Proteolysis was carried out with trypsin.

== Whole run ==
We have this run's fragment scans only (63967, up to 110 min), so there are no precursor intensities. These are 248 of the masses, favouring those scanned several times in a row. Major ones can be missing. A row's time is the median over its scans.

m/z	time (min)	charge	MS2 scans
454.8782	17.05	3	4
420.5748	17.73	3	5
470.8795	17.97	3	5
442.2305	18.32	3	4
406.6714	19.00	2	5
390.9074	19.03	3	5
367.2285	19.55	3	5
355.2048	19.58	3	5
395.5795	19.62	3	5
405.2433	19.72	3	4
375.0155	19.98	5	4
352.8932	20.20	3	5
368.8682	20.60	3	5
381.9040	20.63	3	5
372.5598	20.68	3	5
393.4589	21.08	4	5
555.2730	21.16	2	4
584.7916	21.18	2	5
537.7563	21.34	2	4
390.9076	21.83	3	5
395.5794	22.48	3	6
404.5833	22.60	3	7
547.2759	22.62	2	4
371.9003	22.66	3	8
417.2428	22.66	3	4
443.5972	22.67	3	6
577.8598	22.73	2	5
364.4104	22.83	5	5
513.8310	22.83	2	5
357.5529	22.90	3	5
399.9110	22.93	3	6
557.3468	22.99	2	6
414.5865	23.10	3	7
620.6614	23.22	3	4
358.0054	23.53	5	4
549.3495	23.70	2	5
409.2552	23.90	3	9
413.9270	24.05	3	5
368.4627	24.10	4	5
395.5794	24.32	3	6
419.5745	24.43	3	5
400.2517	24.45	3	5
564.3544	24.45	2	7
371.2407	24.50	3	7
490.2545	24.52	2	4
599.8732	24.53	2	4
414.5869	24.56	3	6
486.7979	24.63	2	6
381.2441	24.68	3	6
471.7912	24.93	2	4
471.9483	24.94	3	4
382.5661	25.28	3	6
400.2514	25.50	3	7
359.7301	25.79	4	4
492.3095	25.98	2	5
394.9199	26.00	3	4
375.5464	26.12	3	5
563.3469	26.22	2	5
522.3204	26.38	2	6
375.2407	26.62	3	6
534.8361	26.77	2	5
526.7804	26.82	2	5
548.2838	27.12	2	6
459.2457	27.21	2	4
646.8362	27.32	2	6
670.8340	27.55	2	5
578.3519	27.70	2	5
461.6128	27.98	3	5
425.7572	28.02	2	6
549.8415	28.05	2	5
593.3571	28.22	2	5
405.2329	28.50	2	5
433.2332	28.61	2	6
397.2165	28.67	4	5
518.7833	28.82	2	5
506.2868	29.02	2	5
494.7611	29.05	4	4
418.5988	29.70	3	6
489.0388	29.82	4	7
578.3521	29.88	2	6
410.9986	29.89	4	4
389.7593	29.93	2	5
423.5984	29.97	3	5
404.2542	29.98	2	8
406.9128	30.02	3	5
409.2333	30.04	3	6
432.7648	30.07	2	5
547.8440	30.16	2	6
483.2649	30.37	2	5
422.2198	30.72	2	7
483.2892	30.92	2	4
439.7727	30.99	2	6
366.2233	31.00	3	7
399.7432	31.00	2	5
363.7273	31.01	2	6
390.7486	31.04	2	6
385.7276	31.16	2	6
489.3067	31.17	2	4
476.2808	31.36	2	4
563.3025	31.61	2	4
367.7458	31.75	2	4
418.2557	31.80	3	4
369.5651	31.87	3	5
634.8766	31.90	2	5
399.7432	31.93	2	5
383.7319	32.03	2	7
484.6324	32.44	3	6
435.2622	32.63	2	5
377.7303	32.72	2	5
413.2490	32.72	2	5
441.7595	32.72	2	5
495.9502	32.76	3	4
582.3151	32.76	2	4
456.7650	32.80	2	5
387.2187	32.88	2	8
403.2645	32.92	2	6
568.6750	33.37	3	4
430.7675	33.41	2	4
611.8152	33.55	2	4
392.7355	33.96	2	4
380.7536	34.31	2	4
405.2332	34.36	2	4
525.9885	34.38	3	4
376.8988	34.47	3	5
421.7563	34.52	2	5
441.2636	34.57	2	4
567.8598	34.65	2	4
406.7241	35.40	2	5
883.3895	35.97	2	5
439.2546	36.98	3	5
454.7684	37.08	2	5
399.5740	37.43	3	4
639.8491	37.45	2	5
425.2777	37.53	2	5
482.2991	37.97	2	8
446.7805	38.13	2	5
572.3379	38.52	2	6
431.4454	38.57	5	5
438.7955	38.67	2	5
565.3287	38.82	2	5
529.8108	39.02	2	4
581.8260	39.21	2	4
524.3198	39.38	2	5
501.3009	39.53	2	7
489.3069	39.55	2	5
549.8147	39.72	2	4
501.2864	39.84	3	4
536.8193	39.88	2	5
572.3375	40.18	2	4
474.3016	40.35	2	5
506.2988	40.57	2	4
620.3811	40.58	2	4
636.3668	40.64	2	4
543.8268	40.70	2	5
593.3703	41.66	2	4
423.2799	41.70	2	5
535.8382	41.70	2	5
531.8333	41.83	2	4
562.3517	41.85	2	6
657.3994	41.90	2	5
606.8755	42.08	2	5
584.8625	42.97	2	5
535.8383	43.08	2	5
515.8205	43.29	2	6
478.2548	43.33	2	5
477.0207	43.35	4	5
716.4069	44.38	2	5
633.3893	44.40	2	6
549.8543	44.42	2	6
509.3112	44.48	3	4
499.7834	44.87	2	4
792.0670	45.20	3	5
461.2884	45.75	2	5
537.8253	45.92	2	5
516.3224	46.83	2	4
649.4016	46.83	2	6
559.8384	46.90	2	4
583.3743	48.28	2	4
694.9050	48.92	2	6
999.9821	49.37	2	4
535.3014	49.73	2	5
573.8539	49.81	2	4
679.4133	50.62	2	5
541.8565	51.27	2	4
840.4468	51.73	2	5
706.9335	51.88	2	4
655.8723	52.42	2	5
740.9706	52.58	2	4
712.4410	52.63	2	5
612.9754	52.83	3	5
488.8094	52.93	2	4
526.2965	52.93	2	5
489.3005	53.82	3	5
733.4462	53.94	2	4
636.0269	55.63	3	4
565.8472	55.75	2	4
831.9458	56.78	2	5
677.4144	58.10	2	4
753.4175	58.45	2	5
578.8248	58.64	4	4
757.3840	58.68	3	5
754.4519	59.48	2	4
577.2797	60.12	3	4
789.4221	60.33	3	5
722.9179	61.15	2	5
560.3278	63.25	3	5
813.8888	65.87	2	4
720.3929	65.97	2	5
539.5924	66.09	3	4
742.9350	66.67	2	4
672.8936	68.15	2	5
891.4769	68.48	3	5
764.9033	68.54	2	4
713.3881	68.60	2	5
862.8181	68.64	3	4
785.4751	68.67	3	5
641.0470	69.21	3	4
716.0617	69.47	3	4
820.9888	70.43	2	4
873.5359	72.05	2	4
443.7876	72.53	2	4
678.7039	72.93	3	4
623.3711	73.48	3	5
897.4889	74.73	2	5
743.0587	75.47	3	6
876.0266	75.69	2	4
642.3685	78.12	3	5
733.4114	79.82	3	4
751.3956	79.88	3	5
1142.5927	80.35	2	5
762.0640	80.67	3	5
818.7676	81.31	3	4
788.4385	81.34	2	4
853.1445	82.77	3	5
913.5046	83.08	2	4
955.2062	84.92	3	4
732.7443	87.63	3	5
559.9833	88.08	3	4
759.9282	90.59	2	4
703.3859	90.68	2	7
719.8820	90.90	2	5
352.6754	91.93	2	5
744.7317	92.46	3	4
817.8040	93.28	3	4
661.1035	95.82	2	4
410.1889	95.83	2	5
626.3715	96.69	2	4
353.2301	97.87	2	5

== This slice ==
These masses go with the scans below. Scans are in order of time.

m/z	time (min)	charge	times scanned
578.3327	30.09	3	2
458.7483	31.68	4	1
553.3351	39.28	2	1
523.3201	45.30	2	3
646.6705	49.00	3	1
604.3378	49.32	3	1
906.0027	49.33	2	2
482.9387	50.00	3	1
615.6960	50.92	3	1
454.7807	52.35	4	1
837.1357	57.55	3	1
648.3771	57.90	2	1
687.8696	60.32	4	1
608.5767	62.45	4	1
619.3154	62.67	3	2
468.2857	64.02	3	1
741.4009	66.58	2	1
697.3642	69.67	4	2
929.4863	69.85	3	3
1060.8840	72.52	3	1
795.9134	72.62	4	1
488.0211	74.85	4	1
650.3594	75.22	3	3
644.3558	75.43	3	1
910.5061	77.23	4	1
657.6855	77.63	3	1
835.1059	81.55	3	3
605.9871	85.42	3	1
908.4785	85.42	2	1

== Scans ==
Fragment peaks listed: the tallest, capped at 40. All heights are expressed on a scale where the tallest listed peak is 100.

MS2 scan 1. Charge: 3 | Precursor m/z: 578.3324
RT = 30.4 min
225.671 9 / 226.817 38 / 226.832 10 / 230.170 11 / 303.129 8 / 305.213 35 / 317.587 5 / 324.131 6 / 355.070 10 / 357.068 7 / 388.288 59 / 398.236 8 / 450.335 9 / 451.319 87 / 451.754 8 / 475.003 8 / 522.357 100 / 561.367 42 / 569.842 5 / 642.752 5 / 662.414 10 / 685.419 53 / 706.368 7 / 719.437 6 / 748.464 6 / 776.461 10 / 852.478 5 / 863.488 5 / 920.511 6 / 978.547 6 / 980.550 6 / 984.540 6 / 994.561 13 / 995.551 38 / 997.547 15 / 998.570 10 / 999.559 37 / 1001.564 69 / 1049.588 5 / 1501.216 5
Assignments: 522.357 -> y(2); 451.319 -> y(1); 685.419 -> y(3); 561.367 -> b(2); 305.213 -> whole tag; 662.414 -> b(3); 776.461 -> b(5); 451.754 -> b(7)-H2O++; 303.129 -> TGGS internal; 719.437 -> b(4); 920.511 -> b(7); 748.464 -> a(5); 863.488 -> b(6)
Candidate peptides:
* K(+304.21)QTGGSGQYAK(+304.21) 98%

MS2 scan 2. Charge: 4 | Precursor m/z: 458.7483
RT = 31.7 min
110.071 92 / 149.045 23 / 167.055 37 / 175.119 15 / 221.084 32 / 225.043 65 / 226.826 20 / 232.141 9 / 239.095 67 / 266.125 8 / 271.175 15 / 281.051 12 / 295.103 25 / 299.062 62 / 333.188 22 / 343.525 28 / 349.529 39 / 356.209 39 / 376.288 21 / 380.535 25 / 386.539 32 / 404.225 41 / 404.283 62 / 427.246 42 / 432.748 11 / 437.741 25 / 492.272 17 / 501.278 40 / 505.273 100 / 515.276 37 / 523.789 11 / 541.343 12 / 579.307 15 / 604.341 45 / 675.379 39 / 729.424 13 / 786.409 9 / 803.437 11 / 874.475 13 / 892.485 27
Assignments: 505.273 -> y(5); 110.071 -> immonium H; 404.283 -> b(1); 604.341 -> y(6); 404.225 -> y(4); 675.379 -> y(7); 356.209 -> b(4)-H2O++; 515.276 -> b(6)++; 386.539 -> b(7)+++; 892.485 -> b(5); 437.741 -> b(5)-H2O++; 333.188 -> y(3); 376.288 -> a(1); 271.175 -> b(2)++; 579.307 -> b(7)++; 175.119 -> y(1); 729.424 -> b(4); 874.475 -> b(5)-H2O; 541.343 -> b(2); 803.437 -> y(8); 232.141 -> y(2); 786.409 -> y(8)-NH3; 266.125 -> HQ internal
Candidate peptides:
* (+304.21)-VHTSYHQAVTATGR 99%

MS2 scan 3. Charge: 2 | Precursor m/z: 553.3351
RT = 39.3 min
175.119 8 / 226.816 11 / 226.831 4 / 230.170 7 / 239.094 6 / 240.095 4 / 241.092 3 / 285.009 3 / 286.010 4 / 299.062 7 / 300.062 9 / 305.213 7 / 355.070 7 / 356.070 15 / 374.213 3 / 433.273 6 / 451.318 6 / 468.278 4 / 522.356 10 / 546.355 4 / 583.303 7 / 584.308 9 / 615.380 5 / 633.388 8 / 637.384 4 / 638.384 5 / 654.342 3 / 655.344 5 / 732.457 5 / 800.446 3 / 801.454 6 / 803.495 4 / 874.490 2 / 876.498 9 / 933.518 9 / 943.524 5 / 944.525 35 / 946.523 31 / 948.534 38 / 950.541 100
Assignments: 175.119 -> y(1); 633.388 -> b(3); 305.213 -> whole tag; 433.273 -> b(1); 732.457 -> b(4); 615.380 -> b(3)-H2O; 803.495 -> b(5); 546.355 -> b(2); 374.213 -> y(3)
Candidate peptides:
* (+304.21)-QLSVAQR 90%

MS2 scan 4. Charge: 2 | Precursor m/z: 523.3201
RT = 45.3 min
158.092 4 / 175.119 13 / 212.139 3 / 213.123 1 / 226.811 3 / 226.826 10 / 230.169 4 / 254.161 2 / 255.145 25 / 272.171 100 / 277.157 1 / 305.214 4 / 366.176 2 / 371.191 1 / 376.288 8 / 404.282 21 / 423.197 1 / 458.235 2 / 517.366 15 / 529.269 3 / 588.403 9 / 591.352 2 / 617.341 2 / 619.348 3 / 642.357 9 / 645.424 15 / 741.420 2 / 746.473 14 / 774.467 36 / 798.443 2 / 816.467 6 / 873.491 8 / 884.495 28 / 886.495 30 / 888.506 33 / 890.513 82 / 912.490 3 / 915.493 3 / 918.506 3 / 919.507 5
Assignments: 272.171 -> y(2); 774.467 -> b(5); 255.145 -> y(2)-NH3; 404.282 -> b(1); 517.366 -> b(2); 645.424 -> b(4); 746.473 -> a(5); 175.119 -> y(1); 588.403 -> b(3); 642.357 -> y(6); 376.288 -> a(1); 158.092 -> y(1)-NH3; 305.214 -> whole tag; 529.269 -> y(5); 254.161 -> y(2)-H2O; 458.235 -> y(4); 371.191 -> LAGE internal
Candidate peptides:
* (+304.21)-VLAGEPR 95%

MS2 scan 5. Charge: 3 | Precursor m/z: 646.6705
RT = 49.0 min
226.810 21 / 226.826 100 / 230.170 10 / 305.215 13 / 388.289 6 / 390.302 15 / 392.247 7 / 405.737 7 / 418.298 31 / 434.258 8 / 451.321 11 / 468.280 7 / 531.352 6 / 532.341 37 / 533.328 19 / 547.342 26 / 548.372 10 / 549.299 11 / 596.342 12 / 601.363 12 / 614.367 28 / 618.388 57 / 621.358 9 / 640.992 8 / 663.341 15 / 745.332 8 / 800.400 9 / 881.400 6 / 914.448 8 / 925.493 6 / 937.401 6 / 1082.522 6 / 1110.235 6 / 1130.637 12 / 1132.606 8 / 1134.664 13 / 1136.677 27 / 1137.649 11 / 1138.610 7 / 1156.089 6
Assignments: 663.341 -> y(6); 305.215 -> whole tag; 596.342 -> b(2); 549.299 -> y(5); 800.400 -> y(7); 914.448 -> y(8); 640.992 -> precursor-NH3+++; 468.280 -> b(1); 1138.610 -> b(7); 925.493 -> b(5)
Candidate peptides:
* (+304.21)-YQLTDVNHNISSSR 90%

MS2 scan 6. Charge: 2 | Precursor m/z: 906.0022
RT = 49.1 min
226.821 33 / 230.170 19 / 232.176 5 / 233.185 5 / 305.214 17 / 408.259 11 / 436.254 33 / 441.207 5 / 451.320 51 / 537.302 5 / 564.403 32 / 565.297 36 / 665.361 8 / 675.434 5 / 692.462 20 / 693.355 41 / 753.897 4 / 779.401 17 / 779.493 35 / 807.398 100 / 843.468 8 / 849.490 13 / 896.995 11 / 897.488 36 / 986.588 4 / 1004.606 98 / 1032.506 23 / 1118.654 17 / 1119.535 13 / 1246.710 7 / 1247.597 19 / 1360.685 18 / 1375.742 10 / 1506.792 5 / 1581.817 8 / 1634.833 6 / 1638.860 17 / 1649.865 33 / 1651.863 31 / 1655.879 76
Assignments: 807.398 -> b(4); 1004.606 -> y(6); 451.320 -> y(1); 693.355 -> b(3); 897.488 -> precursor-NH3++; 565.297 -> b(2); 779.493 -> y(4); 436.254 -> b(1); 564.403 -> y(2); 1032.506 -> b(6); 692.462 -> y(3); 1247.597 -> b(8); 1360.685 -> b(9); 779.401 -> a(4); 1118.654 -> y(7); 305.214 -> whole tag; 1119.535 -> b(7); 408.259 -> a(1); 896.995 -> precursor-H2O++; 1375.742 -> y(9); 665.361 -> a(3); 1246.710 -> y(8); 441.207 -> PQSQ internal; 675.434 -> y(3)-NH3; 537.302 -> a(2); 986.588 -> y(6)-H2O
Candidate peptides:
* (+304.21)-MEQNPQSQLK(+304.21) 99%

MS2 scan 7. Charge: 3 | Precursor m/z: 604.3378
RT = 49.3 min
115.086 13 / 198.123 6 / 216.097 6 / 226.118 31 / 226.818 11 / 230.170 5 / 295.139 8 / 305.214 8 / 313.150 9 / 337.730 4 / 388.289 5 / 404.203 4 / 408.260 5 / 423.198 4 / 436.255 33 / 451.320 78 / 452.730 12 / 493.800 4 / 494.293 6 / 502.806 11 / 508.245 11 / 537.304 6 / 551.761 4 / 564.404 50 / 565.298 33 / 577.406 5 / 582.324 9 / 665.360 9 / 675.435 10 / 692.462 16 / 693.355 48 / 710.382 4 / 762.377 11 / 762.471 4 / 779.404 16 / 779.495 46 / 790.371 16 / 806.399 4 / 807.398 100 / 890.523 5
Same neutral mass as scan 6, at another charge and at about the same time. Shared peaks include that scan's b(1), b(2), b(3), b(4), y(1), y(2), y(3) and y(4).
Assignments: 807.398 -> b(4); 451.320 -> y(1); 564.404 -> y(2); 693.355 -> b(3); 779.495 -> y(4); 436.255 -> b(1); 565.298 -> b(2); 226.118 -> PQ internal; 779.404 -> a(4); 692.462 -> y(3); 790.371 -> b(4)-NH3; 502.806 -> y(6)++; 675.435 -> y(3)-NH3; 313.150 -> PQS internal; 665.360 -> a(3); 295.139 -> PQS-H2O internal; 305.214 -> whole tag; 216.097 -> QS internal; 494.293 -> y(6)-NH3++; 537.304 -> a(2); 198.123 -> PQ-CO internal; 890.523 -> y(5)-NH3; 408.260 -> a(1); 762.471 -> y(4)-NH3; 493.800 -> y(6)-H2O++
Candidate peptides:
* (+304.21)-MEQNPQSQLK(+304.21) 99%

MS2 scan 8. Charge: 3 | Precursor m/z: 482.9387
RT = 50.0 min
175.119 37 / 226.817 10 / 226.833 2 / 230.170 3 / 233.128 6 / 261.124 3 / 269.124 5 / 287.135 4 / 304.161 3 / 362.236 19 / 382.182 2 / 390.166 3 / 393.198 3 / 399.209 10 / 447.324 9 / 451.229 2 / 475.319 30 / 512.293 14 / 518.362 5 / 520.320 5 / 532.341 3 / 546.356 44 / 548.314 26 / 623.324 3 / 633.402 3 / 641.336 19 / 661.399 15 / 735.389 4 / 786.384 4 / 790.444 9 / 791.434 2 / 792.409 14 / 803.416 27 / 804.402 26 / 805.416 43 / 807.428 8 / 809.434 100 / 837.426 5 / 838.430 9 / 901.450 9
Assignments: 546.356 -> b(3); 175.119 -> y(1); 475.319 -> b(2); 804.402 -> y(6); 641.336 -> y(5); 362.236 -> b(1); 512.293 -> y(4); 399.209 -> y(3); 901.450 -> y(7); 447.324 -> a(2); 233.128 -> PY-CO internal; 518.362 -> a(3); 786.384 -> y(6)-H2O; 261.124 -> PY internal; 390.166 -> PYE internal; 623.324 -> y(5)-H2O; 451.229 -> y(7)++; 382.182 -> y(3)-NH3
Candidate peptides:
* (+304.21)-GLAPYEISHR 99%

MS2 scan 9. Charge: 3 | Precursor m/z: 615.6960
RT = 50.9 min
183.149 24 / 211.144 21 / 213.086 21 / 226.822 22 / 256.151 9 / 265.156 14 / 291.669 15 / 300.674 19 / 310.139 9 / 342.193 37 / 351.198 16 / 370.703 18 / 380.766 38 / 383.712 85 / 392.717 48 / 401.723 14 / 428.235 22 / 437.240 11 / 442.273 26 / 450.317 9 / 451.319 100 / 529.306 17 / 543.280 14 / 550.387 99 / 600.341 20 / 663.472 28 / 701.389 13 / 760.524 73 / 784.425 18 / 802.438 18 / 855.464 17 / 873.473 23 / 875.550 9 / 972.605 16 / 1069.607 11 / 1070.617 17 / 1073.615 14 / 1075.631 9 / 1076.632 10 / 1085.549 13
Assignments: 451.319 -> y(1); 550.387 -> y(2); 760.524 -> y(4); 392.717 -> b(5)-H2O++; 380.766 -> y(4)++; 342.193 -> b(4)-H2O++; 663.472 -> y(3); 442.273 -> b(1); 183.149 -> PL-CO internal; 873.473 -> b(6); 428.235 -> b(6)-H2O++; 211.144 -> PL internal; 213.086 -> PD internal; 600.341 -> b(3); 300.674 -> b(3)++; 802.438 -> b(5); 784.425 -> b(5)-H2O; 529.306 -> b(2); 855.464 -> b(6)-H2O; 972.605 -> y(6); 351.198 -> b(4)++; 291.669 -> b(3)-H2O++; 265.156 -> b(2)++; 401.723 -> b(5)++; 543.280 -> b(8)++; 1085.549 -> b(8); 701.389 -> b(4); 437.240 -> b(6)++; 256.151 -> b(2)-H2O++; 875.550 -> y(5); 310.139 -> PDP internal
Candidate peptides:
* (+304.21)-HSATTAPDPLVK(+304.21) 99%

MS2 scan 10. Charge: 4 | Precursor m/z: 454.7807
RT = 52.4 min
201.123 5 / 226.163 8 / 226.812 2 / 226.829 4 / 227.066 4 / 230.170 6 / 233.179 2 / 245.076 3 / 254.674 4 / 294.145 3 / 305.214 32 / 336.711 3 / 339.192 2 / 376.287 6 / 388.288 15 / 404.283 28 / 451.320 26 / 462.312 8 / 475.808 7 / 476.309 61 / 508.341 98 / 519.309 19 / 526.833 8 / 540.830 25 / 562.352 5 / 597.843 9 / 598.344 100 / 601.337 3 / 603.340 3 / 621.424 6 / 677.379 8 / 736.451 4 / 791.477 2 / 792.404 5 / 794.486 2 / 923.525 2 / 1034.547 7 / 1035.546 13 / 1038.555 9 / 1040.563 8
Assignments: 598.344 -> b(5)++; 508.341 -> y(2); 476.309 -> b(3)++; 305.214 -> whole tag; 404.283 -> b(1); 451.320 -> y(1); 540.830 -> b(4)++; 519.309 -> b(2); 226.163 -> y(1)++; 677.379 -> DK(+304.21)E internal; 621.424 -> y(3); 376.287 -> a(1); 562.352 -> K(+304.21)E internal; 792.404 -> DK(+304.21)ED internal; 227.066 -> ED-H2O internal; 254.674 -> y(2)++; 736.451 -> y(4); 245.076 -> ED internal
Candidate peptides:
* (+304.21)-VDK(+304.21)EDLGK(+304.21) 99%

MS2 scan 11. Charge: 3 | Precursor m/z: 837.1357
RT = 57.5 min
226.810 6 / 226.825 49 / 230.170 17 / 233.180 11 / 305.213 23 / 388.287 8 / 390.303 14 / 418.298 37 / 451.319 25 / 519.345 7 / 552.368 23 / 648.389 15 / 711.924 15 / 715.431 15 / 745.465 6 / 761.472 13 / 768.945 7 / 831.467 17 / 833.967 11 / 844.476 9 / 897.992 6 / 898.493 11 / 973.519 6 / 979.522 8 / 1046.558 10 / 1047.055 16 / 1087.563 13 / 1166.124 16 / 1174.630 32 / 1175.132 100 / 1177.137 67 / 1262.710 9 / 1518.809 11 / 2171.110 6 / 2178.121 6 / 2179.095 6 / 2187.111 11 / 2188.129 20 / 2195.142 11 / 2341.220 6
Assignments: 418.298 -> b(1); 451.319 -> y(1); 305.213 -> whole tag; 552.368 -> y(2); 831.467 -> precursor-NH3+++; 1047.055 -> y(12)++ isotope; 715.431 -> y(3); 711.924 -> b(7)++; 648.389 -> b(3); 390.303 -> a(1); 761.472 -> b(4); 1087.563 -> y(6); 898.493 -> b(10)++ isotope; 1046.558 -> y(12)++; 844.476 -> y(4); 979.522 -> b(11)++; 519.345 -> b(2); 768.945 -> b(8)++; 897.992 -> b(10)++; 973.519 -> y(5)
Candidate peptides:
* (+304.21)-ITEINK(+304.21)DNEEYTK(+304.21) 99%

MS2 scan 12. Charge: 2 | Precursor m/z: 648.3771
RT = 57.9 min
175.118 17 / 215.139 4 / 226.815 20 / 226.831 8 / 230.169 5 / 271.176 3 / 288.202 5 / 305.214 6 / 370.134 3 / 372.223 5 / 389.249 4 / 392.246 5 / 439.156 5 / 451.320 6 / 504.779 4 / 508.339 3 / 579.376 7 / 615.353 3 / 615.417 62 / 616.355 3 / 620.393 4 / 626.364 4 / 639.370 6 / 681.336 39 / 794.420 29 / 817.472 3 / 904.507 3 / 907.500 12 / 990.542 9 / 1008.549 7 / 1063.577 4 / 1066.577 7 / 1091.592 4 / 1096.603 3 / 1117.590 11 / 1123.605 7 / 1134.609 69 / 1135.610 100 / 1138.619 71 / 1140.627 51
Assignments: 615.417 -> y(5); 681.336 -> b(4); 794.420 -> b(5); 175.118 -> y(1); 907.500 -> b(6); 990.542 -> b(7)-H2O; 1008.549 -> b(7); 639.370 -> precursor-H2O++; 305.214 -> whole tag; 392.246 -> b(1); 372.223 -> y(3)-NH3; 288.202 -> y(2); 389.249 -> y(3); 904.507 -> y(8); 271.176 -> y(2)-NH3; 817.472 -> y(7)
Candidate peptides:
* (+304.21)-SSSDLITIR 99%

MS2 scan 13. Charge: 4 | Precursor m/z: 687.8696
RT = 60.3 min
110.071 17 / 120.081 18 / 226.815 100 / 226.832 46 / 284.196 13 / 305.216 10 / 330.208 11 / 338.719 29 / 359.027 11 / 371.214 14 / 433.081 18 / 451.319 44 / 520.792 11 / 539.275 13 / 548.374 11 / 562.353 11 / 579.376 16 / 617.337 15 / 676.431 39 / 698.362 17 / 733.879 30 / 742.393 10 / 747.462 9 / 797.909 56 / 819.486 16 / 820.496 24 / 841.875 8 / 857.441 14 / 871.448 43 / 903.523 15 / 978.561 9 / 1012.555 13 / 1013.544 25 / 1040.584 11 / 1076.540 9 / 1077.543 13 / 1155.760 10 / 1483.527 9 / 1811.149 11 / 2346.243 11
Assignments: 797.909 -> b(13)++; 451.319 -> y(1); 871.448 -> b(14)++; 676.431 -> y(3); 733.879 -> b(12)++; 338.719 -> y(3)++; 120.081 -> immonium F; 110.071 -> immonium H; 698.362 -> b(11)++; 579.376 -> y(2); 903.523 -> b(7); 330.208 -> y(3)-NH3++; 562.353 -> y(2)-NH3; 1040.584 -> b(8); 520.792 -> b(8)++; 305.216 -> whole tag; 747.462 -> y(4); 1076.540 -> b(18)-H2O++
Candidate peptides:
* (+304.21)-GGASVVQHPEEAQFPYAPQK(+304.21) 99%

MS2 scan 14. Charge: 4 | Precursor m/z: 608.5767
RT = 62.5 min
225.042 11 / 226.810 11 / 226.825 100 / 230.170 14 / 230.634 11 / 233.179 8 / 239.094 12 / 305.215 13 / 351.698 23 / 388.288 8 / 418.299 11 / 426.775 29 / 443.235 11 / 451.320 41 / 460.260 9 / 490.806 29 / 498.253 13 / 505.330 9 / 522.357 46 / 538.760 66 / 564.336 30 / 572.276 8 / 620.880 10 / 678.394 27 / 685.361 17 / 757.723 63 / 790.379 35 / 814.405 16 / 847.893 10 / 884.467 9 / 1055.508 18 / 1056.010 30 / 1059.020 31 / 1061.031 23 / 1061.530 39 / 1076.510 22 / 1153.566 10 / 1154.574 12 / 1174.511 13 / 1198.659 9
Assignments: 538.760 -> y(8)++; 790.379 -> y(12)++; 564.336 -> b(4)++; 426.775 -> b(2)++; 490.806 -> b(3)++; 678.394 -> b(6)++; 351.698 -> y(5)++; 1076.510 -> y(8); 685.361 -> y(5)-NH3; 814.405 -> y(6)-NH3; 1174.511 -> y(9)-NH3; 305.215 -> whole tag; 230.634 -> y(3)++; 443.235 -> y(3)-NH3; 620.880 -> b(5)++; 847.893 -> y(13)++; 460.260 -> y(3); 572.276 -> y(4)-NH3
Candidate peptides:
* (+304.21)-K(+304.21)DQFLDNMELERER 99%

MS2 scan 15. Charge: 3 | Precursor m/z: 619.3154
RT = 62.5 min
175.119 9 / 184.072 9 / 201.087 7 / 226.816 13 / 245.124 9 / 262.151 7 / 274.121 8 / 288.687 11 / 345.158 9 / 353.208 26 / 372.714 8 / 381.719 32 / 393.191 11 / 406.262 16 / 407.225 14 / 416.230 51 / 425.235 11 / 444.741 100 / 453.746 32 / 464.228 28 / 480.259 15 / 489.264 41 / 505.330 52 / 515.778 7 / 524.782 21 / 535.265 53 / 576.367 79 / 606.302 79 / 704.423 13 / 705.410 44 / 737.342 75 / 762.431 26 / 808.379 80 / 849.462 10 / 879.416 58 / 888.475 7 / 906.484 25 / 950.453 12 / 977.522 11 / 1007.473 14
Assignments: 808.379 -> y(8); 606.302 -> y(6); 576.367 -> b(3); 737.342 -> y(7); 879.416 -> y(9); 535.265 -> y(5); 505.330 -> b(2); 705.410 -> b(4); 464.228 -> y(4); 762.431 -> b(5); 906.484 -> b(7); 406.262 -> b(1); 1007.473 -> y(11); 950.453 -> y(10); 977.522 -> b(8); 393.191 -> y(3); 849.462 -> b(6); 345.158 -> AAAM internal; 245.124 -> y(2)-NH3; 175.119 -> y(1); 274.121 -> AAM internal; 262.151 -> y(2); 888.475 -> b(7)-H2O; 201.087 -> AE internal
Candidate peptides:
* (+304.21)-TVAEGSGAAAMAAAMSR 99%

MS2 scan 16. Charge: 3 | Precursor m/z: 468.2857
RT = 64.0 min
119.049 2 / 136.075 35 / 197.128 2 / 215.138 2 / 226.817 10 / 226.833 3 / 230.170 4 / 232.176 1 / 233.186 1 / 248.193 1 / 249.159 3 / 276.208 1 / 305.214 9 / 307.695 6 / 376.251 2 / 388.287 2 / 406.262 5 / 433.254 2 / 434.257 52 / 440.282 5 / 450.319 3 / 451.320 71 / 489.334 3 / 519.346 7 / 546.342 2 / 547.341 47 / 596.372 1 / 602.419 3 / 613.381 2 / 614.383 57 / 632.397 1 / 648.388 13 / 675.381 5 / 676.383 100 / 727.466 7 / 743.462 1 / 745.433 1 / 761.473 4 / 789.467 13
Assignments: -
Candidate peptides: unassigned

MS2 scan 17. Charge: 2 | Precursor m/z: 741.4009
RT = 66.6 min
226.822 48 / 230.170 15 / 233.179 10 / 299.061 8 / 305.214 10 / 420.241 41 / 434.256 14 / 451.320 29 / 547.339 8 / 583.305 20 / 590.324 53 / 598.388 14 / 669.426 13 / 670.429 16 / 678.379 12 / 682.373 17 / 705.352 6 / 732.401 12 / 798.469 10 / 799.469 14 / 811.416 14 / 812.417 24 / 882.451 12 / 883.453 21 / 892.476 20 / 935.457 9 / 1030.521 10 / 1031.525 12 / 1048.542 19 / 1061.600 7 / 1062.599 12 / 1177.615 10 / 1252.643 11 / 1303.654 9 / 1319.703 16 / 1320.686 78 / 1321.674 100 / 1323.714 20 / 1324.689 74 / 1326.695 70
Assignments: 590.324 -> y(6); 892.476 -> b(5); 1048.542 -> y(10); 434.256 -> b(1); 732.401 -> precursor-H2O++; 678.379 -> b(3); 1031.525 -> y(10)-NH3; 305.214 -> whole tag; 935.457 -> y(9); 547.339 -> b(2); 705.352 -> y(7)
Candidate peptides:
* (+304.21)-ELMVDTLSGGR 99%
Apparently also in the isolation window: (+304.21)-DYVEAFK(+304.21) (2+, m/z 740.42): 451.320 -> y(1); 583.305 -> b(2); 598.388 -> y(2); 669.426 -> y(3); 682.373 -> b(3); 798.469 -> y(4); 811.416 -> b(4); 882.451 -> b(5)

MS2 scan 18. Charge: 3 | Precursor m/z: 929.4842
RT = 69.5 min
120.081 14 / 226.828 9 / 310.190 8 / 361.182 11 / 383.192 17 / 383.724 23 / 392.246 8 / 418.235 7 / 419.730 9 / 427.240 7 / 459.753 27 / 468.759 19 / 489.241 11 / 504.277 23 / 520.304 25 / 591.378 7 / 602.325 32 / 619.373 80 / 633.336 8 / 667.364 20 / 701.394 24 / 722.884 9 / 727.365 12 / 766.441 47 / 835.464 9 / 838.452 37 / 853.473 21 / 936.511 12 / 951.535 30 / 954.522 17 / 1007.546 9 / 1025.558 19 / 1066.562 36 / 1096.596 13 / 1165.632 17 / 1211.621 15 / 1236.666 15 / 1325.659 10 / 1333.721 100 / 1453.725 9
Assignments: 1333.721 -> y(12); 619.373 -> b(3); 766.441 -> b(4); 838.452 -> y(7); 1066.562 -> y(9); 602.325 -> y(5); 951.535 -> y(8); 520.304 -> b(2); 701.394 -> y(6); 853.473 -> b(5); 667.364 -> y(12)++; 1025.558 -> b(7); 1165.632 -> y(10); 383.192 -> PAVD internal; 954.522 -> b(6); 1236.666 -> y(11); 1211.621 -> b(9); 120.081 -> immonium F; 1096.596 -> b(8); 936.511 -> b(6)-H2O; 489.241 -> y(4); 361.182 -> y(3); 1325.659 -> b(10); 1453.725 -> b(11); 722.884 -> y(13)-NH3++; 419.730 -> y(7)++; 835.464 -> b(5)-H2O; 1007.546 -> b(7)-H2O; 633.336 -> PAVDIH internal; 392.246 -> b(1); 591.378 -> a(3)
Candidate peptides:
* (+304.21)-SQVFSTAADNQPAVDIHVLQGER 99%

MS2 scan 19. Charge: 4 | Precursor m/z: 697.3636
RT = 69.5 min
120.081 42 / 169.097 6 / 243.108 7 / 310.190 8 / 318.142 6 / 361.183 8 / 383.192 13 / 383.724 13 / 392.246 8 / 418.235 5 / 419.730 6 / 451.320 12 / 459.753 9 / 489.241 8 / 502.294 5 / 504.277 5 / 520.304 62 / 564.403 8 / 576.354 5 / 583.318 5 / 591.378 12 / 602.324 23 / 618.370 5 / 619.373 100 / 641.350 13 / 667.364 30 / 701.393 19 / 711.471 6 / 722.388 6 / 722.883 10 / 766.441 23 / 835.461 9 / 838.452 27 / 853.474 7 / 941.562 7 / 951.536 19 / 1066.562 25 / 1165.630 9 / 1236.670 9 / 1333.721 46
The same neutral mass as scan 18, in a different charge state and at about the same time. Recurring here: that scan's y(7), y(7)++, y(8), y(9), y(10), y(11), y(12) and y(12)++.
Assignments: 619.373 -> b(3); 520.304 -> b(2); 1333.721 -> y(12); 120.081 -> immonium F; 667.364 -> y(12)++; 838.452 -> y(7); 1066.562 -> y(9); 766.441 -> b(4); 602.324 -> y(5); 951.536 -> y(8); 701.393 -> y(6); 383.192 -> PAVD internal; 591.378 -> a(3); 722.883 -> y(13)-NH3++; 835.461 -> b(5)-H2O; 1165.630 -> y(10); 1236.670 -> y(11); 361.183 -> y(3); 392.246 -> b(1); 489.241 -> y(4); 853.474 -> b(5); 243.108 -> NQ internal; 419.730 -> y(7)++; 169.097 -> PA internal; 722.388 -> y(13)-H2O++; 502.294 -> b(2)-H2O; 583.318 -> y(10)++
Candidate peptides:
* (+304.21)-SQVFSTAADNQPAVDIHVLQGER 99%

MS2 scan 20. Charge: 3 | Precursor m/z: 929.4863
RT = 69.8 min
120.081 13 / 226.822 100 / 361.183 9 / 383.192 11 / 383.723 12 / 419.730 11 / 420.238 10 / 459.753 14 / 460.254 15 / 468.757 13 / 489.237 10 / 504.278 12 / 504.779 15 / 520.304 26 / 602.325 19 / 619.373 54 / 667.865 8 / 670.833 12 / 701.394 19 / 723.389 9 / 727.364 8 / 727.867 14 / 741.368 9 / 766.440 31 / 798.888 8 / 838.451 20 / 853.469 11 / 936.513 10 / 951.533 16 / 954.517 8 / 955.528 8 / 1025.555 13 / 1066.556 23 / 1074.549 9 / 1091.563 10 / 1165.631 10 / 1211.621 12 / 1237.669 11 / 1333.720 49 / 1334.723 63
Same precursor as scan 18 and at about the same time. Recurring here: that scan's y(5), y(6), y(7), y(7)++, y(8), y(9), y(10) and y(12).
Assignments: 1334.723 -> y(12) isotope; 619.373 -> b(3); 1333.720 -> y(12); 766.440 -> b(4); 520.304 -> b(2); 1066.556 -> y(9); 838.451 -> y(7); 602.325 -> y(5); 701.394 -> y(6); 951.533 -> y(8); 1025.555 -> b(7); 120.081 -> immonium F; 1211.621 -> b(9); 383.192 -> PAVD internal; 419.730 -> y(7)++; 853.469 -> b(5); 936.513 -> b(6)-H2O; 1165.631 -> y(10); 489.237 -> y(4); 361.183 -> y(3); 955.528 -> b(6) isotope; 954.517 -> b(6)
Candidate peptides:
* (+304.21)-SQVFSTAADNQPAVDIHVLQGER 99%

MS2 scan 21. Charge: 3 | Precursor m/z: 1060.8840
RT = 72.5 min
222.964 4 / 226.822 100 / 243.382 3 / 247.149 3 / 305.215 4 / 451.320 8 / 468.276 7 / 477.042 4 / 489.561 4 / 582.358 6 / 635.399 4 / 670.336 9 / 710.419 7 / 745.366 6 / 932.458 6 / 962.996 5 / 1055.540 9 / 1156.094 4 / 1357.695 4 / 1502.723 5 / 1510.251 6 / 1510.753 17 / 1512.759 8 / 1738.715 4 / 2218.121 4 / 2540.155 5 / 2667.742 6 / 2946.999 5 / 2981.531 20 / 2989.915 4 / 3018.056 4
Assignments: 670.336 -> b(3); 451.320 -> y(1); 710.419 -> y(3); 468.276 -> b(1); 932.458 -> b(5); 582.358 -> y(2); 962.996 -> b(11)++; 305.215 -> whole tag
Candidate peptides:
* (+304.21)-YSDYVTNSK(+304.21)EEFGDNLQMK(+304.21) 90%

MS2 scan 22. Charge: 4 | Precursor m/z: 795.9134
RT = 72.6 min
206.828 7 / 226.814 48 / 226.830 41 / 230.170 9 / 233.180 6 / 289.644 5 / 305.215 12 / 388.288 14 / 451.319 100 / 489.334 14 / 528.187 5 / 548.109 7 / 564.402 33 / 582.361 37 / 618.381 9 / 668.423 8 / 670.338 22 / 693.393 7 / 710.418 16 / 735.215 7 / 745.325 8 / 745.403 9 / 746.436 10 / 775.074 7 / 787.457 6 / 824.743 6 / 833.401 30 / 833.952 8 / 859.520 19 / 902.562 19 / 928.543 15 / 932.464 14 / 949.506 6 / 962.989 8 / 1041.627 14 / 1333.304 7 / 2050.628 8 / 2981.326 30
The same neutral mass as scan 21, in a different charge state and at about the same time. The peaks in common include that scan's b(3), b(5), b(11)++, y(1), y(2) and y(3).
Assignments: 451.319 -> y(1); 582.361 -> y(2); 833.401 -> b(4); 670.338 -> b(3); 710.418 -> y(3); 932.464 -> b(5); 305.215 -> whole tag; 962.989 -> b(11)++; 833.952 -> b(9)++; 693.393 -> y(3)-NH3
Candidate peptides:
* (+304.21)-YSDYVTNSK(+304.21)EEFGDNLQMK(+304.21) 90%

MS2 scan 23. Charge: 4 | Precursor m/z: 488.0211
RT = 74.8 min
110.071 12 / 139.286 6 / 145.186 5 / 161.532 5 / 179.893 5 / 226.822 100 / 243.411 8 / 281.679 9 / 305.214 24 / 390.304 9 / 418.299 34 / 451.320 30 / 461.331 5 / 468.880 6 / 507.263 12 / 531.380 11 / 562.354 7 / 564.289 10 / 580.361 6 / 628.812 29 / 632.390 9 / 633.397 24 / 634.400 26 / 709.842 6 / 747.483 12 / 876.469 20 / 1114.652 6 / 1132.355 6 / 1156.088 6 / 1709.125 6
Assignments: 418.299 -> b(1); 451.320 -> y(1); 628.812 -> b(8)++; 305.214 -> whole tag; 876.469 -> b(5); 110.071 -> immonium H; 507.263 -> b(6)++; 531.380 -> b(2); 390.304 -> a(1); 281.679 -> y(2)-H2O++; 562.354 -> y(2)-H2O; 580.361 -> y(2); 709.842 -> y(9)++
Candidate peptides:
* (+304.21)-ILDDDHWGLEK(+304.21) 99%

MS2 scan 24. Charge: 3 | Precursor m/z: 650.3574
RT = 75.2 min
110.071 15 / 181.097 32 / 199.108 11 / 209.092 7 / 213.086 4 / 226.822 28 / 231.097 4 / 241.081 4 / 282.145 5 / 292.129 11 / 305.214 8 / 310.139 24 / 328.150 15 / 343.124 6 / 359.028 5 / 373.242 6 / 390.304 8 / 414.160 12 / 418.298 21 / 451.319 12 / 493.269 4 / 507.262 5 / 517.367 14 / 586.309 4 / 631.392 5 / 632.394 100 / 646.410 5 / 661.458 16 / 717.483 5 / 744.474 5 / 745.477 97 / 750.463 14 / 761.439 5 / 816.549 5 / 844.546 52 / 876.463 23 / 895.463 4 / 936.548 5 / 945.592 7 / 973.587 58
The same neutral mass as scan 23, at another charge and at about the same time. Recurring here: that scan's b(1), b(5), b(6)++ and y(1).
Assignments: 876.463 -> b(5); 418.298 -> b(1); 110.071 -> immonium H; 750.463 -> y(4); 451.319 -> y(1); 305.214 -> whole tag; 390.304 -> a(1); 936.548 -> y(5); 507.262 -> b(6)++; 646.410 -> b(3); 761.439 -> b(4); 586.309 -> y(7)-NH3++
Candidate peptides:
* (+304.21)-ILDDDHWGLEK(+304.21) 99%

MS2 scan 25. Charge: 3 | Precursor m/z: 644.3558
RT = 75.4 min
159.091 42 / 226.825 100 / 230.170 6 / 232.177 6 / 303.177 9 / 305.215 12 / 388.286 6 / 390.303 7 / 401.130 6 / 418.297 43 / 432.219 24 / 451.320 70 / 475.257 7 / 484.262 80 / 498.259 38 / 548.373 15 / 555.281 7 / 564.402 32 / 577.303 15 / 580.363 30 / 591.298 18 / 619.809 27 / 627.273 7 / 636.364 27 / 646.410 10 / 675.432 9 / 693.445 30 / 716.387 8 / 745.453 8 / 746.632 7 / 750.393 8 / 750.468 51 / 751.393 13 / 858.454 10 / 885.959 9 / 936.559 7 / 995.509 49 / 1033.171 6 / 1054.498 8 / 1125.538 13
Assignments: 451.320 -> y(1); 750.468 -> y(4); 995.509 -> b(6); 418.297 -> b(1); 159.091 -> immonium W; 498.259 -> b(6)++; 580.363 -> y(2); 693.445 -> y(3); 619.809 -> b(8)++; 591.298 -> b(7)++; 577.303 -> y(7)-NH3++; 305.215 -> whole tag; 646.410 -> b(3); 858.454 -> b(5); 675.432 -> y(3)-H2O; 390.303 -> a(1)
Candidate peptides:
* (+304.21)-ILDDD(-18.01)HWGLEK(+304.21) 45%
* (+304.21)-ILDD(-18.01)DHWGLEK(+304.21) 45%
Positional isomers that this scan does not fully resolve.

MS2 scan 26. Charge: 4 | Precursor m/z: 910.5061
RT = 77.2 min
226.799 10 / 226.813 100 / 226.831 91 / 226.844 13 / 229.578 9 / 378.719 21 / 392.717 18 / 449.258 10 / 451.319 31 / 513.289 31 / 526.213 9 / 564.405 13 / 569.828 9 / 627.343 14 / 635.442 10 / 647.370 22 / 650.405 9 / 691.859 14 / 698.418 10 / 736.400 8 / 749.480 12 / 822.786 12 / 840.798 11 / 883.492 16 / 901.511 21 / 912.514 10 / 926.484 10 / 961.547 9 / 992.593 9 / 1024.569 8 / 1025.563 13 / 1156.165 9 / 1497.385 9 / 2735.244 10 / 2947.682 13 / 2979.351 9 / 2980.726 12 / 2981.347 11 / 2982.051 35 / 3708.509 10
Assignments: 513.289 -> b(6)++; 451.319 -> y(1); 647.370 -> b(3); 392.717 -> b(4)++; 691.859 -> b(9)++; 627.343 -> b(8)++; 564.405 -> y(2); 1025.563 -> b(6); 749.480 -> y(4); 449.258 -> b(5)++; 635.442 -> y(3); 569.828 -> b(7)++
Candidate peptides:
* (+304.21)-LNDHLQLDEAQNLK(+304.21)YENELNALK(+304.21) at M+1 98%

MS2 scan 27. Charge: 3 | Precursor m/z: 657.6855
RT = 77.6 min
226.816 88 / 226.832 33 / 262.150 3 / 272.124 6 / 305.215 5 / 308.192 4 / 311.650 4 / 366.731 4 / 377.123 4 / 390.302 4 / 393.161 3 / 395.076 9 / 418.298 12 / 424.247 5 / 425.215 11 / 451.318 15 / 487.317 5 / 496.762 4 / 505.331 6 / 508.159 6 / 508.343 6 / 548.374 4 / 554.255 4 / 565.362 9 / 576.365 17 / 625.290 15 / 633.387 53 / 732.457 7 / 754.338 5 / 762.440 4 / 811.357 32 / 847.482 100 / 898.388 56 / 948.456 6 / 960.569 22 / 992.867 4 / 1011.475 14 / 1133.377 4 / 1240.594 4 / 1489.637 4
Assignments: 847.482 -> b(6); 898.388 -> y(8); 633.387 -> b(4); 811.357 -> y(7); 960.569 -> b(7); 576.365 -> b(3); 625.290 -> y(5); 1011.475 -> y(9); 418.298 -> b(1); 425.215 -> y(3); 732.457 -> b(5); 272.124 -> GVD internal; 505.331 -> b(2); 487.317 -> b(2)-H2O; 305.215 -> whole tag; 754.338 -> y(6); 548.374 -> a(3); 390.302 -> a(1); 554.255 -> y(4); 262.150 -> y(2)
Candidate peptides:
* (+304.21)-LSAGVDLLSGEAEYSR 99%

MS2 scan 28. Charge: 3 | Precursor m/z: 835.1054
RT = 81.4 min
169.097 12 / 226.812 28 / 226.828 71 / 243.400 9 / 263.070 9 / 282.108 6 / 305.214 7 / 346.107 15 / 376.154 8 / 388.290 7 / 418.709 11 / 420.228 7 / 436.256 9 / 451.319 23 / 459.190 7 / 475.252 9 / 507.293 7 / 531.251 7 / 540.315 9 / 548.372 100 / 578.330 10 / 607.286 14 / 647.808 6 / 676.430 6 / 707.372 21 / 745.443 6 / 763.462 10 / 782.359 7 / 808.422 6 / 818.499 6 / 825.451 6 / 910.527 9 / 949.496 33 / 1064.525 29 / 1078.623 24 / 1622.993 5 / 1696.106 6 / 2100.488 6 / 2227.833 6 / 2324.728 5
Assignments: 548.372 -> y(2); 949.496 -> b(6); 1064.525 -> b(7); 1078.623 -> y(7); 451.319 -> y(1); 707.372 -> b(4); 169.097 -> PA internal; 578.330 -> b(3); 763.462 -> y(4); 436.256 -> b(1); 263.070 -> DM(+15.99) internal; 910.527 -> y(5); 376.154 -> IDM(+15.99) internal; 305.214 -> whole tag; 507.293 -> b(2); 745.443 -> y(4)-H2O; 825.451 -> y(12)-H2O++; 676.430 -> y(3)
Candidate peptides:
* (+304.21)-MAAEEIDM(+15.99)TLPAFSQPK(+304.21) 99%

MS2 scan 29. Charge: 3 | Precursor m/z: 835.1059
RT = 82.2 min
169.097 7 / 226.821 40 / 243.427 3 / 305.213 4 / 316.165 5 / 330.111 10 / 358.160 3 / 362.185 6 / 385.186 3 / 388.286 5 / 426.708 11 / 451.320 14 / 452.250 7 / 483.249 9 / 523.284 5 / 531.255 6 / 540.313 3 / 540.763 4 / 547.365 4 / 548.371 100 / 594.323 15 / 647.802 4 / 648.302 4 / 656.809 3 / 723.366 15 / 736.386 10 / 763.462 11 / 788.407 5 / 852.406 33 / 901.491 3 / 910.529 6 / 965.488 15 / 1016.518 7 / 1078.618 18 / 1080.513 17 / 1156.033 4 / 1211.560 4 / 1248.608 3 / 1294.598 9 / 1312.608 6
The same precursor as scan 28. A modification may sit on another residue here, which would move the fragments between the two sites. The peaks in common include scan 28's y(1), y(2), y(4), y(5) and y(7).
Assignments: 548.371 -> y(2); 852.406 -> b(5); 1078.618 -> y(7); 1080.513 -> b(7); 723.366 -> b(4); 965.488 -> b(6); 594.323 -> b(3); 451.320 -> y(1); 763.462 -> y(4); 1294.598 -> b(9)-H2O; 452.250 -> b(1); 1016.518 -> b(7)-CH4SO; 169.097 -> PA internal; 910.529 -> y(5); 531.255 -> PAFSQ internal; 1312.608 -> b(9); 523.284 -> b(2); 316.165 -> PAF internal; 788.407 -> b(5)-CH4SO; 305.213 -> whole tag; 1211.560 -> b(8); 1248.608 -> b(9)-CH4SO; 358.160 -> EID internal; 901.491 -> b(6)-CH4SO
Candidate peptides:
* (+304.21)-M(+15.99)AAEEIDMTLPAFSQPK(+304.21) 99%

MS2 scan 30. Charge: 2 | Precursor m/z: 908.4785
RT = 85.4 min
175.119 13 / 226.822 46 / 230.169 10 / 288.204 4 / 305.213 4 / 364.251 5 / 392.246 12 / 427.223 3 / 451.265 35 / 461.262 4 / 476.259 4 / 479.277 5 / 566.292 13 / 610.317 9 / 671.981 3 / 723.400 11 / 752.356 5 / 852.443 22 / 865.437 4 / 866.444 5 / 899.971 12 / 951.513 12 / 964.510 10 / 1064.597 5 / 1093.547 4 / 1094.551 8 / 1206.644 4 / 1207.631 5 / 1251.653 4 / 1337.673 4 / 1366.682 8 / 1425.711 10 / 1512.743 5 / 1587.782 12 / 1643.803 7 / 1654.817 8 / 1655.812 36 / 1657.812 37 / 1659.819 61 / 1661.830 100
Assignments: 451.265 -> y(3); 852.443 -> b(5); 175.119 -> y(1); 566.292 -> y(4); 951.513 -> b(6); 392.246 -> b(1); 899.971 -> precursor-NH3++; 723.400 -> b(4); 964.510 -> y(8); 610.317 -> b(3); 479.277 -> b(2); 1064.597 -> b(7); 364.251 -> a(1); 752.356 -> y(6); 305.213 -> whole tag; 1337.673 -> y(11); 1093.547 -> y(9); 865.437 -> y(7); 461.262 -> b(2)-H2O; 288.204 -> y(2); 1206.644 -> y(10)
Candidate peptides:
* (+304.21)-SSMLEVLGEDYIR 99%

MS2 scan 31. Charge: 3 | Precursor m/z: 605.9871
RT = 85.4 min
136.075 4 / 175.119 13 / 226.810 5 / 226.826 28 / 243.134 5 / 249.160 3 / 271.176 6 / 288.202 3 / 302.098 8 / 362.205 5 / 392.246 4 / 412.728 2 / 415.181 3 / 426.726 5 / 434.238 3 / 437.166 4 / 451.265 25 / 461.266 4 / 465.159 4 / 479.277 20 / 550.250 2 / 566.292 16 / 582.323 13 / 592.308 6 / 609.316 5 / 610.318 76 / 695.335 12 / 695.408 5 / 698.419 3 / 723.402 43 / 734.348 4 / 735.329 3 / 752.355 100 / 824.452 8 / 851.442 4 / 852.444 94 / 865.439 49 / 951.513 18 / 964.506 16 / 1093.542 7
The same neutral mass as scan 30, at another charge and at about the same time. Shared peaks include scan 30's y(1), y(2), y(3), y(4), y(6), y(7), y(8) and y(9).
Assignments: 752.355 -> y(6); 852.444 -> b(5); 610.318 -> b(3); 865.439 -> y(7); 723.402 -> b(4); 451.265 -> y(3); 479.277 -> b(2); 951.513 -> b(6); 964.506 -> y(8); 566.292 -> y(4); 582.323 -> a(3); 175.119 -> y(1); 695.335 -> y(5); 302.098 -> GED internal; 824.452 -> a(5); 1093.542 -> y(9); 592.308 -> b(3)-H2O; 271.176 -> y(2)-NH3; 695.408 -> a(4); 243.134 -> LE internal; 392.246 -> b(1); 465.159 -> GEDY internal; 734.348 -> y(6)-H2O; 461.266 -> b(2)-H2O; 136.075 -> immonium Y; 415.181 -> LGED internal; 288.202 -> y(2); 434.238 -> y(3)-NH3; 735.329 -> y(6)-NH3
Candidate peptides:
* (+304.21)-SSMLEVLGEDYIR 99%

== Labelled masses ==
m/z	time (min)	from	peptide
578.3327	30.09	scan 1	K(+304.21)QTGGSGQYAK(+304.21)
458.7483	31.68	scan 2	(+304.21)-VHTSYHQAVTATGR
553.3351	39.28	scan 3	(+304.21)-QLSVAQR
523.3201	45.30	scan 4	(+304.21)-VLAGEPR
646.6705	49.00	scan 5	(+304.21)-YQLTDVNHNISSSR
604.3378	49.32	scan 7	(+304.21)-MEQNPQSQLK(+304.21)
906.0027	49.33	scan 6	(+304.21)-MEQNPQSQLK(+304.21)
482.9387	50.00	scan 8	(+304.21)-GLAPYEISHR
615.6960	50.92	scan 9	(+304.21)-HSATTAPDPLVK(+304.21)
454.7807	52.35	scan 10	(+304.21)-VDK(+304.21)EDLGK(+304.21)
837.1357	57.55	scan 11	(+304.21)-ITEINK(+304.21)DNEEYTK(+304.21)
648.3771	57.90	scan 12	(+304.21)-SSSDLITIR
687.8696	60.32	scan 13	(+304.21)-GGASVVQHPEEAQFPYAPQK(+304.21)
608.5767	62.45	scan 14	(+304.21)-K(+304.21)DQFLDNMELERER
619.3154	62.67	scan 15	(+304.21)-TVAEGSGAAAMAAAMSR
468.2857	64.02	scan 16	no label
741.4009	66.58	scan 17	(+304.21)-ELMVDTLSGGR
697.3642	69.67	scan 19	(+304.21)-SQVFSTAADNQPAVDIHVLQGER
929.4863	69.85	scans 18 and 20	(+304.21)-SQVFSTAADNQPAVDIHVLQGER
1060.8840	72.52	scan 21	(+304.21)-YSDYVTNSK(+304.21)EEFGDNLQMK(+304.21)
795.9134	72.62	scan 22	(+304.21)-YSDYVTNSK(+304.21)EEFGDNLQMK(+304.21)
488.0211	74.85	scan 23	(+304.21)-ILDDDHWGLEK(+304.21)
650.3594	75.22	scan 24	(+304.21)-ILDDDHWGLEK(+304.21)
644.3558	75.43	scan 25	(+304.21)-ILDDD(-18.01)HWGLEK(+304.21) (site uncertain)
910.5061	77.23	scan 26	(+304.21)-LNDHLQLDEAQNLK(+304.21)YENELNALK(+304.21) at M+1
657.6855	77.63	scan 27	(+304.21)-LSAGVDLLSGEAEYSR
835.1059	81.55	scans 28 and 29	(+304.21)-M(+15.99)AAEEIDMTLPAFSQPK(+304.21)
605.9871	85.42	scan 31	(+304.21)-SSMLEVLGEDYIR
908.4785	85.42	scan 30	(+304.21)-SSMLEVLGEDYIR